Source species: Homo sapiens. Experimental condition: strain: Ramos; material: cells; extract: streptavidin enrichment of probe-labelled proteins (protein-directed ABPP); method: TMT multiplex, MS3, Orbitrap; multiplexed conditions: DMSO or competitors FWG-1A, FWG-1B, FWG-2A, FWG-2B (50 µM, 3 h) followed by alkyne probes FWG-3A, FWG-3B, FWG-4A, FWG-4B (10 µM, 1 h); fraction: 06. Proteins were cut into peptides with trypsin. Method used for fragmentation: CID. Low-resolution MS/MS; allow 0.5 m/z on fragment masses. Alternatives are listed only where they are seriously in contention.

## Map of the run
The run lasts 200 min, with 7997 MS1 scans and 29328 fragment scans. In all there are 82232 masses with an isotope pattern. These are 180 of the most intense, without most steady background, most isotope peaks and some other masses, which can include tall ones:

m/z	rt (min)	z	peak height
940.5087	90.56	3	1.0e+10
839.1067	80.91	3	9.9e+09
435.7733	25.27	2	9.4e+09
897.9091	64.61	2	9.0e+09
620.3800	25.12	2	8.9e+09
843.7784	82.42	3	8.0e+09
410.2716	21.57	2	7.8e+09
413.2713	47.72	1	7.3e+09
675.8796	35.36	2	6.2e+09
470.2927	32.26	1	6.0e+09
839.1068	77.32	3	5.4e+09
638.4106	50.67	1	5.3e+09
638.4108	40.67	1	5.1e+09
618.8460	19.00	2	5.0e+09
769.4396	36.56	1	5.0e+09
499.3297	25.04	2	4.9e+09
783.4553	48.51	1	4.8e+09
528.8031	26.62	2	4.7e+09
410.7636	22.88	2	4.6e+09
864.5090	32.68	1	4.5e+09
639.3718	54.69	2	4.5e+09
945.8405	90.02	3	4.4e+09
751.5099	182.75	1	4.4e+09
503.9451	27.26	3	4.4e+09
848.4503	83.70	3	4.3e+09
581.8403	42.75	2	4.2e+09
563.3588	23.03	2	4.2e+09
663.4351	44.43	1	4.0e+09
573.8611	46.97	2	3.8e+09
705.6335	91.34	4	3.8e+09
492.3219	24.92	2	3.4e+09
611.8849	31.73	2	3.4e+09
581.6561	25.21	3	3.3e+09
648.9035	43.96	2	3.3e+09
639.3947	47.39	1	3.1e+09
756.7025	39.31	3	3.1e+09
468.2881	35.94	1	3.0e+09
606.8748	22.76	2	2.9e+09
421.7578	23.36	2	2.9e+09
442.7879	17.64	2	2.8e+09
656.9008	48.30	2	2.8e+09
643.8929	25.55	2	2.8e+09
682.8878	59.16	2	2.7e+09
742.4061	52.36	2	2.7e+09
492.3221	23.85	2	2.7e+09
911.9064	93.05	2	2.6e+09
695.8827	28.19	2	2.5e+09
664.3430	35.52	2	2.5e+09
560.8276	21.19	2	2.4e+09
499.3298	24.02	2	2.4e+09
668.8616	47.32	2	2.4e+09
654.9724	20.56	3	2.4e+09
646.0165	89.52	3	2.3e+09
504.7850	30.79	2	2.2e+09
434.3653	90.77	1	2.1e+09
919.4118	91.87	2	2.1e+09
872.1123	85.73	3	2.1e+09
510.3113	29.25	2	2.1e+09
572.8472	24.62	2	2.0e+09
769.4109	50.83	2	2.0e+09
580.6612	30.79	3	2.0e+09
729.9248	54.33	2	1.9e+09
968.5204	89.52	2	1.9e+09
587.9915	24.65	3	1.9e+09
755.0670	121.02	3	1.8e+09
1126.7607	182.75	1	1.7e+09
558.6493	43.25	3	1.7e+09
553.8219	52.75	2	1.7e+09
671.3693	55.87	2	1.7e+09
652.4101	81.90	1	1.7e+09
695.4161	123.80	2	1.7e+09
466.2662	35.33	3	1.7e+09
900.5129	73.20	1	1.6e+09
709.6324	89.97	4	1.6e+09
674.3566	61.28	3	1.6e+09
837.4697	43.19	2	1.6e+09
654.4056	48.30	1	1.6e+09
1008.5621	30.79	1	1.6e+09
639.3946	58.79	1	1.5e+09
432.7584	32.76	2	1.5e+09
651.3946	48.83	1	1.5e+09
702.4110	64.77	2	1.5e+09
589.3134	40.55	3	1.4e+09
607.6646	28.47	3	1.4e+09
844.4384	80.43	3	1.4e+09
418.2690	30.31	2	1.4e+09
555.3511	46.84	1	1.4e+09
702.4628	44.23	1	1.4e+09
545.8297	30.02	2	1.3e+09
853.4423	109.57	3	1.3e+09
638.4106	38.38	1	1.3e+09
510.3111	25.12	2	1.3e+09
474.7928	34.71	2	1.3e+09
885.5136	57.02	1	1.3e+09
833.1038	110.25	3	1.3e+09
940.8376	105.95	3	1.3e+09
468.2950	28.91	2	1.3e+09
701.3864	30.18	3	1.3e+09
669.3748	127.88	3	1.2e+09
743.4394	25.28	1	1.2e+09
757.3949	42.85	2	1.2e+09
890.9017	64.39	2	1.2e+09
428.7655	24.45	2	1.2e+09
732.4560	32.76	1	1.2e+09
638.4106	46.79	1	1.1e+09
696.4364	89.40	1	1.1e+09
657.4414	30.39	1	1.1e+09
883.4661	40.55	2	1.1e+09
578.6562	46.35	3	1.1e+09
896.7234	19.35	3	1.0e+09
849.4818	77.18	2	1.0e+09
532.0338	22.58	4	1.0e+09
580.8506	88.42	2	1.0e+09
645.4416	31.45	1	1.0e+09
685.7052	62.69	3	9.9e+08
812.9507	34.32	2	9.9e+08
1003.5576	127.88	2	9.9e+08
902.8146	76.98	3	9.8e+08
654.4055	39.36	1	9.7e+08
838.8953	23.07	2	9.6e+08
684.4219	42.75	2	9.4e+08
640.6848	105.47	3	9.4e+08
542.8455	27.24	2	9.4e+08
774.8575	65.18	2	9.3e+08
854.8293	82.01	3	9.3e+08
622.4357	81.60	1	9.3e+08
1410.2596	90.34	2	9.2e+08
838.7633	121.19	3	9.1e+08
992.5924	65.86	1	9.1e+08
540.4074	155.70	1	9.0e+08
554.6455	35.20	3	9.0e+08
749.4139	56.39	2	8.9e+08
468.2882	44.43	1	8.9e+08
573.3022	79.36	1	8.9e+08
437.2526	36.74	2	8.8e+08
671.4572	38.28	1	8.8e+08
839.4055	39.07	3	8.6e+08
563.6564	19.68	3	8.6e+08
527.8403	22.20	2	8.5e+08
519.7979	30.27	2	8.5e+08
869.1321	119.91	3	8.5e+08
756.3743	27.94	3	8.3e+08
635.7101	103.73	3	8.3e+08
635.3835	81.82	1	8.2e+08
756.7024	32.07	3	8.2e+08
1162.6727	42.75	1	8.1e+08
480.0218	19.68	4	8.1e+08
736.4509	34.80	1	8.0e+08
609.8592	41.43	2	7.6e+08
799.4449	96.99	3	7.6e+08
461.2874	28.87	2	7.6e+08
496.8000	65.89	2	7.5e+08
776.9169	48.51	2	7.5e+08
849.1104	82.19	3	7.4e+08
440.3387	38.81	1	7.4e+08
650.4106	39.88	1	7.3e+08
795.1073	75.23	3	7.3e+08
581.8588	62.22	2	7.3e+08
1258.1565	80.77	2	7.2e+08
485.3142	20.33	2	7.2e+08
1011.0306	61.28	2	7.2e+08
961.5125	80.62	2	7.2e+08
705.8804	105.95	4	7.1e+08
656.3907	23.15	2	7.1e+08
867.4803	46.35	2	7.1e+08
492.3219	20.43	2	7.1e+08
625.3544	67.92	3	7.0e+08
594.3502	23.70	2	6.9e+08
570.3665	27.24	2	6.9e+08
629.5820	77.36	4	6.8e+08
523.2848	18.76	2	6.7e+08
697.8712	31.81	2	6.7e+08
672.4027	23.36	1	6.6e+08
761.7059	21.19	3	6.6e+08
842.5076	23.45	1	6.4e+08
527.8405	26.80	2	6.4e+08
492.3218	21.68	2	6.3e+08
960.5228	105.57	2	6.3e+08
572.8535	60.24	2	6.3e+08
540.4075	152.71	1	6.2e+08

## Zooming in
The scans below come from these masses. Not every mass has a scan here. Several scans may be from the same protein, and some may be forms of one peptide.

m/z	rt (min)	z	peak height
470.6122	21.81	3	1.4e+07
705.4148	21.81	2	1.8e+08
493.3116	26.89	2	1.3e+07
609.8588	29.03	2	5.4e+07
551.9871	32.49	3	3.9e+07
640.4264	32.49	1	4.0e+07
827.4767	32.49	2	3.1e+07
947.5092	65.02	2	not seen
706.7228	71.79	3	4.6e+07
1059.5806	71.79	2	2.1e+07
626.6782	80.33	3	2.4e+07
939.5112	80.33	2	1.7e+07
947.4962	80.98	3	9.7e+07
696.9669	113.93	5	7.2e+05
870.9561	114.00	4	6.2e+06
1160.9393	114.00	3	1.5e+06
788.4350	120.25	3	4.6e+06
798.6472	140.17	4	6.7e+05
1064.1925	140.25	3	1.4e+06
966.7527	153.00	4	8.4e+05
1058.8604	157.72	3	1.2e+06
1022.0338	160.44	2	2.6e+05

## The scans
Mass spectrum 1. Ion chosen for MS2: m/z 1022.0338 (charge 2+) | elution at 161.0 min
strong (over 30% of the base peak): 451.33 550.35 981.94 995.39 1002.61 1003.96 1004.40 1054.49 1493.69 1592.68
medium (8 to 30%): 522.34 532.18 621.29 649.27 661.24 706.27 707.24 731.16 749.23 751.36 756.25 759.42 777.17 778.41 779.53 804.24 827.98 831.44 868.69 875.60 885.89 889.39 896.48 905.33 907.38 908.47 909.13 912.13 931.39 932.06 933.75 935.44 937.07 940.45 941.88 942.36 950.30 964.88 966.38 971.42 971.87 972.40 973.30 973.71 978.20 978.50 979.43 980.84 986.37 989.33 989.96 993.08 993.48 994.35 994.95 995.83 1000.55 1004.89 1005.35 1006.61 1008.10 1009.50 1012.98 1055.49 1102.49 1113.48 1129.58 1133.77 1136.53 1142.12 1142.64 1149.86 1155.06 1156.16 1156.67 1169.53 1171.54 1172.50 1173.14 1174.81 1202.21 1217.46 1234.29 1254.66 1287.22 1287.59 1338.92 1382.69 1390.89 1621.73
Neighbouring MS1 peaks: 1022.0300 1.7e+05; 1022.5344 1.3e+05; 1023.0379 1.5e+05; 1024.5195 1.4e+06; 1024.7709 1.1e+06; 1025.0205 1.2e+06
Ion assignments:
y1 451.33
y2 550.35
b5 661.24
y4 778.41
y5 907.38
y5+i 908.47
b8-18 971.42
b8 989.33
precursor-18(2+) 1012.98
y6 1054.49
y6+i 1055.49
b9 1136.53
y8 1254.66
y9 1382.69
b12 1493.69
b13 1592.68
Putative IDs:
1) [+42.0106]-M[+15.9949]ETQLQSIFEEVVK[+304.2071] (0.99)

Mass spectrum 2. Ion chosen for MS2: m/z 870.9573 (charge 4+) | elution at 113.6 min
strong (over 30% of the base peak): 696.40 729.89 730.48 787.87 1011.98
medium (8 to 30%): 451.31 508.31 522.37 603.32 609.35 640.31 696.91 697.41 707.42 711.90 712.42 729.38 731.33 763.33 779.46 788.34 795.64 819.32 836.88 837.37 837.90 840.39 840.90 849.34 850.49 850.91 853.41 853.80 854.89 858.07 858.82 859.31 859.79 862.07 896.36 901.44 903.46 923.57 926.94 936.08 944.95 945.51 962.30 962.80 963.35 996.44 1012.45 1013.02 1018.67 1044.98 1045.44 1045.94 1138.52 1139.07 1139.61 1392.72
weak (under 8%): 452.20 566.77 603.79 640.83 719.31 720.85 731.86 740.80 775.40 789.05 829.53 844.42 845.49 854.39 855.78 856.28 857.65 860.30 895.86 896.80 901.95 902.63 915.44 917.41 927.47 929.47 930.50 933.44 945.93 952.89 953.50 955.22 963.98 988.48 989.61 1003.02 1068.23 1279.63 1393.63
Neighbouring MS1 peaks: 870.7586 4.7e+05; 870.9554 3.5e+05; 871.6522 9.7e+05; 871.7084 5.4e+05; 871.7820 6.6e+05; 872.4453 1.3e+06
Ion assignments:
y1 451.31
y1+i 452.20
y2 508.31
y9(2+) 603.32
y3 609.35
y4 696.40
y11(2+) 729.89
b5 775.40
y12(2+) 779.46
y13(2+) 836.88
b13(2+) 840.39
y14(2+) 901.44
b6 903.46
y15(2+) 944.95
b16-18(2+) 1003.02
b16(2+) 1011.98
y17(2+) 1044.98
b18(2+) 1138.52
b9 1279.63
b10 1392.72
b10+i 1393.63
Putative IDs:
1) [+304.2071]-GQDGLQNDFLSISEDVPRPPDTVSTGK[+304.2071] (0.99)

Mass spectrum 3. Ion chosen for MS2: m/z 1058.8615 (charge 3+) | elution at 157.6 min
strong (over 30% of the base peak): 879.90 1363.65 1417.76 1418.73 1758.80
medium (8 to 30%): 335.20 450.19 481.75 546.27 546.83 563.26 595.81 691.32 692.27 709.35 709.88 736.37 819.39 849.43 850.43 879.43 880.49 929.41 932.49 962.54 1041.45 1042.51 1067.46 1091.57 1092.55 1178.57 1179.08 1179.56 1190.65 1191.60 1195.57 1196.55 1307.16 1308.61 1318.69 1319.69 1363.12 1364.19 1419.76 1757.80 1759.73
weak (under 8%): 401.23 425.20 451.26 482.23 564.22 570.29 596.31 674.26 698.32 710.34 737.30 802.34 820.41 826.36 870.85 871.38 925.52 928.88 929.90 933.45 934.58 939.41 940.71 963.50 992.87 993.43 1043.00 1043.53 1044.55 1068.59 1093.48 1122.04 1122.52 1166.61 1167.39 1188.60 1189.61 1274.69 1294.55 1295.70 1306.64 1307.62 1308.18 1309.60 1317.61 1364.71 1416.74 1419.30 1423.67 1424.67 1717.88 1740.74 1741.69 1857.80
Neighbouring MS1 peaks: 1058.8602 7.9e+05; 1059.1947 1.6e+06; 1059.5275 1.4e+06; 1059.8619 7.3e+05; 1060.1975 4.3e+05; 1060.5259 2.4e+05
Ion assignments:
y2 335.20
y3 450.19
y3+i 451.26
b6(2+) 481.75
y4-17 or b7(2+) 546.27
y4 563.26
y4+i 564.22
b8(2+) 595.81
y5-17 674.26
y5 691.32
y5+i 692.27
b4 736.37
b4+i 737.30
y6-17 802.34
y6 819.39
y6+i 820.41
b5 849.43
b5+i 850.43
y14(2+) 879.43
y15(2+) 928.88
y7 932.49
y7+i 933.45
b6 962.54
b6+i 963.50
y16(2+) 992.87
b7 1091.57
b7+i 1092.55
b17(2+) 1122.04
b18(2+) 1179.08
y9 1188.60
y9+i 1189.61
b8 1190.65
b8+i 1191.60
b20(2+) 1307.16
y10 1317.61
b9 1318.69
b9+i 1319.69
b21(2+) 1363.65
y11 1416.74
b10 1417.76
b10+i 1418.73
y14 1757.80
y14+i 1758.80
Putative IDs:
1) [+304.2071]-GMENLLEVQVPEDVEQQLQQLDC[+57.0215]R (0.99)

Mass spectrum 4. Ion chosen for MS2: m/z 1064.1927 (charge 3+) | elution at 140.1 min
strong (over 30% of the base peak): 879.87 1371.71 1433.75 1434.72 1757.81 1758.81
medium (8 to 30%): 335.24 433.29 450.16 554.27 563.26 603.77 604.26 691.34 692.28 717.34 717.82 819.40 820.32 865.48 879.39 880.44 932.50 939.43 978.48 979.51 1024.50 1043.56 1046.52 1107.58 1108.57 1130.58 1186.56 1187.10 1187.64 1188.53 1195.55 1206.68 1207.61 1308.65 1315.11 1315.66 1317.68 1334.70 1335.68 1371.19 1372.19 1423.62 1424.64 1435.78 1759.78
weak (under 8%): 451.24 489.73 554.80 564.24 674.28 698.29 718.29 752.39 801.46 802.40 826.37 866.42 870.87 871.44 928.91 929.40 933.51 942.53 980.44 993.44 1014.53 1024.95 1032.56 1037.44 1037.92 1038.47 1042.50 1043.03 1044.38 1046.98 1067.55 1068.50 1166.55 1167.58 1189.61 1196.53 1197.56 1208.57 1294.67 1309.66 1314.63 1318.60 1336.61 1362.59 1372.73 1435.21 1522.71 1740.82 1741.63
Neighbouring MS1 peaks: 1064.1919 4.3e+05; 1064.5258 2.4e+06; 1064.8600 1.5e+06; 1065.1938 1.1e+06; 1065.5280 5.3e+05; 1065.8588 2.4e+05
Relative to scan 3, the neutral mass is about 15.99 Da heavier. Recurring here: that scan's y4, y5, y6, y7, y9, y10, y14 and y14(2+). Moved by the same mass: that scan's b4 to 752.39, b5 to 865.48, b6 to 978.48, b7 to 1107.58, b8 to 1206.68.
Ion assignments:
y2 335.24
b5(2+) or y3-17 433.29
y3 450.16
y3+i 451.24
y4 563.26
y4+i 564.24
y5-17 674.28
y5 691.34
y5+i 692.28
b4 752.39
y6-18 801.46
y6-17 802.40
y6 819.40
y6+i 820.32
b5 865.48
b5+i 866.42
y14(2+) 879.87
y7 932.50
y7+i 933.51
b6 978.48
b6+i 979.51
y8-17 1043.56
y8-17+i 1044.38
b7 1107.58
b7+i 1108.57
b18(2+) 1187.10
y9 1188.53
b8 1206.68
b8+i 1207.61
b20(2+) 1315.11
y10 1317.68
y10+i 1318.60
b9 1334.70
b9+i 1335.68
b21(2+) 1371.19
b10 1433.75
b10+i 1434.72
y14-17 1740.82
y14-17+i 1741.63
y14 1757.81
y14+i 1758.81
Putative IDs:
1) [+304.2071]-GM[+15.9949]ENLLEVQVPEDVEQQLQQLDC[+57.0215]R (0.99)

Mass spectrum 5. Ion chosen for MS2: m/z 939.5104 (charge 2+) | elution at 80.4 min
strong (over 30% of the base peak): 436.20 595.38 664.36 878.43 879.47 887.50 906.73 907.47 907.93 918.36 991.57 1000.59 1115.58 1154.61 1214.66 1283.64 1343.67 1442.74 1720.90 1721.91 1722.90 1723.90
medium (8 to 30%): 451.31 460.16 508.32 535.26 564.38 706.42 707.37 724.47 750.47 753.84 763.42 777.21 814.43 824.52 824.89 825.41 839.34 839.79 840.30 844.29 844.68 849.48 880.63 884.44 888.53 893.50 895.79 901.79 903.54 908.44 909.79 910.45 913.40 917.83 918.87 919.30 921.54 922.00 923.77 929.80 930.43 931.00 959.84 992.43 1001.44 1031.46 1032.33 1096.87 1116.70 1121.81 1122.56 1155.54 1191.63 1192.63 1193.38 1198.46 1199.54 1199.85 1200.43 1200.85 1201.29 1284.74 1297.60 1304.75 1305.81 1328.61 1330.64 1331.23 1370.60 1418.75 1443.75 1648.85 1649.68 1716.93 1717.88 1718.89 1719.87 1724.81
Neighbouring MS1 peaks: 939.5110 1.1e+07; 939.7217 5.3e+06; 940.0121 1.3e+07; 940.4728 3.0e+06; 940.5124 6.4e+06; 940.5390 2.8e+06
Ion assignments:
b1 436.20
y1 451.31
y2 508.32
b2 535.26
y3 595.38
b3 664.36
y4-18 706.42
y4 724.47
b4 763.42
b5 878.43
b5+i 879.47
y5 887.50
y5+i 888.53
precursor-18(2+) 930.43
b6 991.57
b6+i 992.43
y6 1000.59
y6+i 1001.44
y7 1115.58
y7+i 1116.70
b7 1154.61
b7+i 1155.54
y8 1214.66
b8 1283.64
b8+i 1284.74
y9 1343.67
b9 1370.60
y10 1442.74
y10+i 1443.75
Putative IDs:
1) [+304.2071]-MVEVDIYESGK[+304.2071] (0.99)

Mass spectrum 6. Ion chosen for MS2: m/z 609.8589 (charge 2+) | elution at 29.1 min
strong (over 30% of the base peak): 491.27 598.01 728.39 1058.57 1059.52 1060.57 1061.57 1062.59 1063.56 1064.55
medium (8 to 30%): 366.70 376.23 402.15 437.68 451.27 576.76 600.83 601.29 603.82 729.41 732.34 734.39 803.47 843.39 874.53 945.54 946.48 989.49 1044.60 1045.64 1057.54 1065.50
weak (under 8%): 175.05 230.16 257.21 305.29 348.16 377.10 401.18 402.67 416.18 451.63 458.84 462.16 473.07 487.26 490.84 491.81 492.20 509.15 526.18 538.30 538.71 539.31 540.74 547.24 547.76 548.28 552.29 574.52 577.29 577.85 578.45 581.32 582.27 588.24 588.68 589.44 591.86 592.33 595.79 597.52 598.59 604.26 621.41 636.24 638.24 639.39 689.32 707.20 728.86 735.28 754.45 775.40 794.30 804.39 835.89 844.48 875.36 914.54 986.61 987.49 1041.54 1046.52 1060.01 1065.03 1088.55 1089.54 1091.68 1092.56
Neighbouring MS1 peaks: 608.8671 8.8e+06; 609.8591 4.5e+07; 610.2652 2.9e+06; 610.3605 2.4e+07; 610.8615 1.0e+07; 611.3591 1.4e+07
Ion assignments:
y1 175.05
a1 348.16
b1 376.23
b1+i 377.10
y4 416.18
y5 487.26
b2 491.27
precursor-18(2+) 600.83
b3 604.26
y7 728.39
b4 732.34
b5 803.47
b5+i 804.39
y8 843.39
y8+i 844.48
b6 874.53
b6+i 875.36
b7 945.54
b7+i 946.48
b8 1044.60
b8+i 1045.64
Putative IDs:
1) [+304.2071]-ADLQAAAVR (0.99)

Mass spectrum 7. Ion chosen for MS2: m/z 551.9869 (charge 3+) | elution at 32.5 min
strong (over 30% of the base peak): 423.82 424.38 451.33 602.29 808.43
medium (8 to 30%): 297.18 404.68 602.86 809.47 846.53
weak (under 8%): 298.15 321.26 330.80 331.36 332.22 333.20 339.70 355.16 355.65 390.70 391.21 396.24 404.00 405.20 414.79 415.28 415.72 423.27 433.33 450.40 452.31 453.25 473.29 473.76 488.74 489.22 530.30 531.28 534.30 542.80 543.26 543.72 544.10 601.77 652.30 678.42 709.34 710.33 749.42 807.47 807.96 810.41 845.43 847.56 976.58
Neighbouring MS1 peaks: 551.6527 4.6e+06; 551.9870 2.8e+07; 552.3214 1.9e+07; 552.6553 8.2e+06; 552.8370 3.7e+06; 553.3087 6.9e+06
Ion assignments:
y3(2+) 339.70
b4(2+) 404.68
y5(2+) 423.82
y1-18 433.33
y1 451.33
y6(2+) 473.29
b6(2+) 488.74
b8(2+) or y8(2+) 602.29
y3 678.42
b3 709.34
b3+i 710.33
b4 808.43
b4+i 809.47
y5 846.53
y5+i 847.56
b6 976.58
Putative IDs:
1) [+304.2071]-M[+15.9949]EQVPAQVK[+304.2071] (0.99)

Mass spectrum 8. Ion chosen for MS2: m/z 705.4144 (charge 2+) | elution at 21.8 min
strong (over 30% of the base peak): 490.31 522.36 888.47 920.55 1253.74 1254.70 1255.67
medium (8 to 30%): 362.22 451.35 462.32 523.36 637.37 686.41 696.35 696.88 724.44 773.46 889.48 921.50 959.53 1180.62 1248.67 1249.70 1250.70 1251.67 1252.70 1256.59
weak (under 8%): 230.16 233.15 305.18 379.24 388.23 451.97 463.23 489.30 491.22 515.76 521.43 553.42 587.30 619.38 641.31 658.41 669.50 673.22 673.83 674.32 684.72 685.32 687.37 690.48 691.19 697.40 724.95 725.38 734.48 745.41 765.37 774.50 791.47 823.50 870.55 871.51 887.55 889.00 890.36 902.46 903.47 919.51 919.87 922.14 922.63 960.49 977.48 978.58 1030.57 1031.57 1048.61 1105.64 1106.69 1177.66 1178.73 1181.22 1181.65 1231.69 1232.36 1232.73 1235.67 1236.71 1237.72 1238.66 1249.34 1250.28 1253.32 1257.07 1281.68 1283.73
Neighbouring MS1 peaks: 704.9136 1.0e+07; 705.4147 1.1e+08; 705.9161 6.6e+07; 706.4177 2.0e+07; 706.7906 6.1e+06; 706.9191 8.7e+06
Ion assignments:
b1 362.22
y1 451.35
a2 462.32
b2 490.31
b2+i 491.22
y2 522.36
y2+i 523.36
y3-18 619.38
y3 637.37
a4 658.41
b4 686.41
b4+i 687.37
precursor-18(2+) 696.35
y4 724.44
b5 773.46
b5+i 774.50
y5 823.50
b6 888.47
y6-18 902.46
y6 920.55
y6+i 921.50
b7 959.53
b7+i 960.49
y7-17 1031.57
y7 1048.61
Putative IDs:
1) [+304.2071]-GQPVSDAK[+304.2071] (0.99)

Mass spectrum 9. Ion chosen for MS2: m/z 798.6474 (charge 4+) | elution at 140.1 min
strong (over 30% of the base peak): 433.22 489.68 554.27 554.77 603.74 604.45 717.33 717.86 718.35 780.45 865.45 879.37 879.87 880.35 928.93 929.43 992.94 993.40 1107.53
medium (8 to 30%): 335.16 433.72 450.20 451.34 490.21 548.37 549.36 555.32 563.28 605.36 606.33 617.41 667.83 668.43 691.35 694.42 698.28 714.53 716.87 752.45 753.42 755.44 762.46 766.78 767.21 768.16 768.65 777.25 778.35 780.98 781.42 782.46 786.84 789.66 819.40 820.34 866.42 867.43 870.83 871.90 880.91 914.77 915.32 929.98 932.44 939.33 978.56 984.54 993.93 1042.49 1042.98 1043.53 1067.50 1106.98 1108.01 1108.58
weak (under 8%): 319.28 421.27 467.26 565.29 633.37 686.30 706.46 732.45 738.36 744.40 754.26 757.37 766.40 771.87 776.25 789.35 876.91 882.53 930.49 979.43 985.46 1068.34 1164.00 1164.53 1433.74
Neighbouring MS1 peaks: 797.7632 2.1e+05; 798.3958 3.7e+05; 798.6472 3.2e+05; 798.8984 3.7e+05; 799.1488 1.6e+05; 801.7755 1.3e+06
Ion assignments:
y2 335.16
y3 450.20
y4 563.28
y5 691.35
b4 752.45
b4+i 753.42
y12-18(2+) 757.37
y12(2+) 766.78
y6 819.40
b5 865.45
b5+i 866.42
y14(2+) 879.87
y15(2+) 929.43
y7 932.44
b6 978.56
b6+i 979.43
y16(2+) 992.94
y17(2+) 1042.98
y18(2+) 1106.98
b10 1433.74
Putative IDs:
1) [+304.2071]-GM[+15.9949]ENLLEVQVPEDVEQQLQQLDC[+57.0215]R with an M+1 precursor (0.98)

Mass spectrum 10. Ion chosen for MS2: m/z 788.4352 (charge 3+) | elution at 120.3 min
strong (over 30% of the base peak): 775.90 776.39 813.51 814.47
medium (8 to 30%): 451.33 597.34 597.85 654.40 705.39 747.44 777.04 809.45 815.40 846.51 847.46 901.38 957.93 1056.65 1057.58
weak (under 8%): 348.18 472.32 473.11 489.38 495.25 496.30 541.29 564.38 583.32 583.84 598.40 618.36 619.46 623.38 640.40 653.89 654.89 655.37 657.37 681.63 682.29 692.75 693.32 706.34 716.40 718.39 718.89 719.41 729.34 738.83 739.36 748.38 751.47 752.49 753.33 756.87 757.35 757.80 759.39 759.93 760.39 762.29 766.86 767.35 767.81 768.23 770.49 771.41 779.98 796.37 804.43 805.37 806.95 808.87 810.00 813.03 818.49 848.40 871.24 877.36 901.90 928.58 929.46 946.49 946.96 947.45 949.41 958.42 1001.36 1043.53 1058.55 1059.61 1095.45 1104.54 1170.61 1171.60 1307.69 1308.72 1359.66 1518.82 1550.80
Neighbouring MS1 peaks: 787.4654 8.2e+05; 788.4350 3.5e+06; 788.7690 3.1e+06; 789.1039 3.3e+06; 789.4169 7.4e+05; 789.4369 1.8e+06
Ion assignments:
y4 472.32
b8(2+) 597.34
b3 618.36
b9(2+) 653.89
y6 716.40
b10(2+) 718.39
b4 747.44
b4+i 748.38
y13(2+) 759.39
b11(2+) 776.39
y14(2+) 808.87
y7 813.51
y7+i 814.47
b5 846.51
b5+i 847.46
y8 928.58
y8+i 929.46
b7 1056.65
y9 1057.58
y9+i 1058.55
y10 1170.61
y10+i 1171.60
Putative IDs:
1) [+304.2071]-ALEEVPIHIEDPPFPSLR (0.99)

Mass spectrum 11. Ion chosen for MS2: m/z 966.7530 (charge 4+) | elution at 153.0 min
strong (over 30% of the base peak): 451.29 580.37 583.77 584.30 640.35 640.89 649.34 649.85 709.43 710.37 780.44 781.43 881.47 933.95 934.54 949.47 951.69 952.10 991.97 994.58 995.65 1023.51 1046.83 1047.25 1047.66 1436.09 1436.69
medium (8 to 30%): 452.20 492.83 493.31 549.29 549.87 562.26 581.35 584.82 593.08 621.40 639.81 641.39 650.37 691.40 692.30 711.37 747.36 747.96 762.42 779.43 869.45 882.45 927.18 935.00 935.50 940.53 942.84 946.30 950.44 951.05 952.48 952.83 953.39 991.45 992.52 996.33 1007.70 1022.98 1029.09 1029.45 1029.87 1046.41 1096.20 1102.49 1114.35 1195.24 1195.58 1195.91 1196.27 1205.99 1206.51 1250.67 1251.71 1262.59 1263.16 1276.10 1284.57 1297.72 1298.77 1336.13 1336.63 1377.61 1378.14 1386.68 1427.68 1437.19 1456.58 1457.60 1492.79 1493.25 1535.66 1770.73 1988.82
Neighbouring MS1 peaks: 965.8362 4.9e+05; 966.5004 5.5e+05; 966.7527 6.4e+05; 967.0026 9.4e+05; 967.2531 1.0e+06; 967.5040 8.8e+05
Ion assignments:
y1 451.29
y1+i 452.20
b6(2+) 492.83
b7(2+) 549.29
y2 580.37
y2+i 581.35
b8(2+) 593.08
b9(2+) 649.34
y3-18 691.40
y3 709.43
y3+i 710.37
b11(2+) 747.36
y4-18 762.42
y4 780.44
y4+i 781.43
b5 or b13(2+) 869.45
y5 881.47
y5+i 882.45
b14(2+) 933.95
b15(2+) 991.97
y6 994.58
b20(2+) 1262.59
b9 1297.72
b9+i 1298.77
b21(2+) 1336.13
b22(2+) 1386.68
b23(2+) 1436.09
Putative IDs:
1) [+304.2071]-ISHLNDLSIPVDEEDPSEDIFTVLTAEEK[+304.2071] (0.99)

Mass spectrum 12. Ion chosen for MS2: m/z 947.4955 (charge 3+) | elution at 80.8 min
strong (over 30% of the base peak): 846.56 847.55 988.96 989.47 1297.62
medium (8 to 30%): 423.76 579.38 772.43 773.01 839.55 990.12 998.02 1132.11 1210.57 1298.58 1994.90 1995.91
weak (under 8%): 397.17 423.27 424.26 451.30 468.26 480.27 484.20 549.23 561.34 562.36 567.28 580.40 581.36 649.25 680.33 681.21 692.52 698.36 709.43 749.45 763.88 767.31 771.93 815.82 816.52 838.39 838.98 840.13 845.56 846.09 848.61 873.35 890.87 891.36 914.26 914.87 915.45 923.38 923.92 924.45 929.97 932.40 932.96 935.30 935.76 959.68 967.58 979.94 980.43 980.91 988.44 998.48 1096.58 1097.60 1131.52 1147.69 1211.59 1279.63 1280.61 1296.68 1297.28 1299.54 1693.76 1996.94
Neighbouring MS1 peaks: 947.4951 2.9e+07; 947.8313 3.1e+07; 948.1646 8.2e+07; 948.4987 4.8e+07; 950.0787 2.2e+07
Ion assignments:
y5(2+) 423.76
y1 451.30
b1 468.26
y2-17 562.36
y2 579.38
y2+i 580.40
b3 709.43
y4 749.45
y12(2+) 772.43
y13(2+) 815.82
y5 846.56
b13(2+) 890.87
b14-18(2+) 932.40
y6 959.68
b5 967.58
b15-18(2+) 988.96
b15(2+) 998.02
b6 1096.58
b6+i 1097.60
b18(2+) 1131.52
y8 1147.69
b7 1210.57
b7+i 1211.59
b8-18 1279.63
b8-18+i 1280.61
b8 1297.62
b8+i 1298.58
b12 1693.76
b15 1994.90
b15+i 1995.91
Putative IDs:
1) [+304.2071]-YLQEEENSPPSDSTIPGIQK[+304.2071] (0.99)

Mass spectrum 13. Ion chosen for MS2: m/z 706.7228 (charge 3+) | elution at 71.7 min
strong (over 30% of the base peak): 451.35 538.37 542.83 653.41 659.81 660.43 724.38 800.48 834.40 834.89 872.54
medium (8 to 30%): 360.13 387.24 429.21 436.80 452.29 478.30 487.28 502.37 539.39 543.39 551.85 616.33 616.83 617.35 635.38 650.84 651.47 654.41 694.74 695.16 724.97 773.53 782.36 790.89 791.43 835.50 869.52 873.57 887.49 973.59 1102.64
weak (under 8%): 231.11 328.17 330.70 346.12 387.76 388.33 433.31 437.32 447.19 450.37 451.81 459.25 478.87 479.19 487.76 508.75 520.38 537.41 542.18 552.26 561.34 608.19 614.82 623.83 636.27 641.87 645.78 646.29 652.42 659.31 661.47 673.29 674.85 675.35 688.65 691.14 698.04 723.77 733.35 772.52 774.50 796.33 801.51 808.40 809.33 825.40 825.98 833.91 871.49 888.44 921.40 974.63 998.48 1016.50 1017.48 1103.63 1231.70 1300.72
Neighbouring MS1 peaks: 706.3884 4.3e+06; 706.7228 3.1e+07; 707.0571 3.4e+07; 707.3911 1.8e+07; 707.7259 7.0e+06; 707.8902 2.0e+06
Ion assignments:
b4(2+) 387.24
b5(2+) 436.80
y1 451.35
b6-18(2+) 478.30
b6(2+) 487.28
y6(2+) 508.75
y2-18 520.38
y2 538.37
y2+i 539.39
b7-18(2+) 542.83
b7(2+) 551.85
b2 561.34
b8(2+) 616.33
y8(2+) 623.83
y3-18 635.38
y3-18+i 636.27
b9-18(2+) 650.84
y3 653.41
y3+i 654.41
b9(2+) 659.81
b3 660.43
b3+i 661.47
b10-18(2+) 724.38
b4 773.53
b4+i 774.50
b11(2+) 790.89
y4 800.48
y4+i 801.51
b12(2+) 834.40
y5-18 869.52
b5 872.54
b5+i 873.57
y5 887.49
y5+i 888.44
b6 973.59
b6+i 974.63
y6 1016.50
y6+i 1017.48
b7 1102.64
b7+i 1103.63
b8 1231.70
b9-18 1300.72
Putative IDs:
1) [+304.2071]-QQVLVTEESFDSK[+304.2071] (0.99)

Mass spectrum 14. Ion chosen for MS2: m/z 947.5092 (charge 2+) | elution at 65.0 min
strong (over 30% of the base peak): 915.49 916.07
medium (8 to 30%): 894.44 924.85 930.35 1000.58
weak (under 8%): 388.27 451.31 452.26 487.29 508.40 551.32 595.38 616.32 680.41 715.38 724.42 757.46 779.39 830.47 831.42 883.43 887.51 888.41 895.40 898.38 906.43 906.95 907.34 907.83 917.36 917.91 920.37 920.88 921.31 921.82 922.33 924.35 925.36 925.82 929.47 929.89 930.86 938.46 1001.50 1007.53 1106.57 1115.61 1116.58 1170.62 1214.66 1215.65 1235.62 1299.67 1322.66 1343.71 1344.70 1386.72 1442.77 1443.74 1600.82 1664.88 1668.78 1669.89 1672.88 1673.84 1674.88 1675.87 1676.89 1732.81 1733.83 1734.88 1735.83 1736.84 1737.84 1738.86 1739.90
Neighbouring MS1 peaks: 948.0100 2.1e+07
Against scan 5, the neutral mass is about 16.00 Da heavier. Recurring here: scan 5's y3, y4, y5, y6, y7, y8, y9 and y10. Moved by the same mass: scan 5's b1 to 452.26, b3 to 680.41, b4 to 779.39, b5 to 894.44, b6 to 1007.53.
Ion assignments:
y1 451.31
b1 452.26
y2 508.40
y3 595.38
b3 680.41
y4 724.42
b4 779.39
y5 887.51
y5+i 888.41
b5 894.44
b5+i 895.40
precursor-18(2+) 938.46
y6 1000.58
y6+i 1001.50
b6 1007.53
y7 1115.61
y7+i 1116.58
b7 1170.62
y8 1214.66
y8+i 1215.65
b8 1299.67
y9 1343.71
y9+i 1344.70
b9 1386.72
y10 1442.77
Putative IDs:
1) [+304.2071]-M[+15.9949]VEVDIYESGK[+304.2071] (0.99)

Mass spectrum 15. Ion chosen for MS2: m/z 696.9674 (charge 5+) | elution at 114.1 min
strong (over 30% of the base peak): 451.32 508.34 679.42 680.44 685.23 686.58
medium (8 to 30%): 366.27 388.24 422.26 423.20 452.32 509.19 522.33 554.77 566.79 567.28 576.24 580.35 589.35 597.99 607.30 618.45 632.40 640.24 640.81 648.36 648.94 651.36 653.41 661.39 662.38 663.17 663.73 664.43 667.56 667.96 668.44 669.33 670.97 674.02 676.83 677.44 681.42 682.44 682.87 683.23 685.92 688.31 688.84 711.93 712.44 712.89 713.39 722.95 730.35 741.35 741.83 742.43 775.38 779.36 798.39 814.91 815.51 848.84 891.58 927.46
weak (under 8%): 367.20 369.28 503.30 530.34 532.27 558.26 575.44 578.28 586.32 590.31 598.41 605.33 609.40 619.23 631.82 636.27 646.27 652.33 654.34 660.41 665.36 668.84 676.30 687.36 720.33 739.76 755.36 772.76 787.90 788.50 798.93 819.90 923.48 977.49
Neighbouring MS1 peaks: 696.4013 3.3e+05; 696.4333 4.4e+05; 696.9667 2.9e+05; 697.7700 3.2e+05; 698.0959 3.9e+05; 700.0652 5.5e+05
Same neutral mass as scan 2, in a different charge state and at about the same time. The peaks in common include scan 2's b5, y1, y2 and y3.
Ion assignments:
y1 451.32
y2 508.34
y2+i 509.19
b3 605.33
y3 609.40
b4 662.38
y4-17 679.42
y4-17+i 680.44
b5 775.38
Putative IDs:
1) [+304.2071]-GQDGLQNDFLSISEDVPRPPDTVSTGK[+304.2071] (0.90)

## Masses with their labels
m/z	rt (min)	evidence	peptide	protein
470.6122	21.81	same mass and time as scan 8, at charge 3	[+304.2071]-GQPVSDAK[+304.2071]	CDKAL1
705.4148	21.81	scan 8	[+304.2071]-GQPVSDAK[+304.2071]	CDKAL1
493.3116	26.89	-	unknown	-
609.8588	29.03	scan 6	[+304.2071]-ADLQAAAVR	HGH1
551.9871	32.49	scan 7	[+304.2071]-M[+15.9949]EQVPAQVK[+304.2071]	CDKAL1
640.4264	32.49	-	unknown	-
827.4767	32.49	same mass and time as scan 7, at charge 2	[+304.2071]-M[+15.9949]EQVPAQVK[+304.2071]	CDKAL1
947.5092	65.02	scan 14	[+304.2071]-M[+15.9949]VEVDIYESGK[+304.2071]	CDKAL1
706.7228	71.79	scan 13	[+304.2071]-QQVLVTEESFDSK[+304.2071]	CDKAL1
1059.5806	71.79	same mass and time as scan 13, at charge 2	[+304.2071]-QQVLVTEESFDSK[+304.2071]	CDKAL1
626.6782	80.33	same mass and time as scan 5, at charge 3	[+304.2071]-MVEVDIYESGK[+304.2071]	CDKAL1
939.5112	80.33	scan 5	[+304.2071]-MVEVDIYESGK[+304.2071]	CDKAL1
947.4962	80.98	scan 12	[+304.2071]-YLQEEENSPPSDSTIPGIQK[+304.2071]	CDKAL1
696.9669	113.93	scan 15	[+304.2071]-GQDGLQNDFLSISEDVPRPPDTVSTGK[+304.2071]	PUS7
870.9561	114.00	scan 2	[+304.2071]-GQDGLQNDFLSISEDVPRPPDTVSTGK[+304.2071]	PUS7
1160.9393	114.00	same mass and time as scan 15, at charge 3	[+304.2071]-GQDGLQNDFLSISEDVPRPPDTVSTGK[+304.2071]	PUS7
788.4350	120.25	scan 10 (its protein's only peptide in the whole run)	[+304.2071]-ALEEVPIHIEDPPFPSLR	CARMIL1 (rests on one peptide)
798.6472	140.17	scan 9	[+304.2071]-GM[+15.9949]ENLLEVQVPEDVEQQLQQLDC[+57.0215]R with an M+1 precursor	HGH1
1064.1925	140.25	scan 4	[+304.2071]-GM[+15.9949]ENLLEVQVPEDVEQQLQQLDC[+57.0215]R	HGH1
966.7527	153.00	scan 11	[+304.2071]-ISHLNDLSIPVDEEDPSEDIFTVLTAEEK[+304.2071]	PUS7
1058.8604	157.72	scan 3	[+304.2071]-GMENLLEVQVPEDVEQQLQQLDC[+57.0215]R	HGH1
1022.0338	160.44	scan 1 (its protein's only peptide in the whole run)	[+42.0106]-M[+15.9949]ETQLQSIFEEVVK[+304.2071]	MED23 (rests on one peptide)

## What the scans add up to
- Scans 2, 11 and 15: 2 peptides of Pseudouridylate synthase 7 homolog (PUS7, Q96PZ0). These scans cover residues 43-69 and 148-176 of its 661 residues.
- Scans 3, 4, 6 and 9: 2 peptides of Protein HGH1 homolog (HGH1, Q9BTY7). These scans cover residues 35-43 and 346-369 of its 390 residues.
- Scans 5, 7, 8, 12, 13 and 14: 5 peptides of Threonylcarbamoyladenosine tRNA methylthiotransferase (CDKAL1, Q5VV42). These scans cover residues 46-65, 405-413, 438-450, 474-484 and 489-496 of its 579 residues.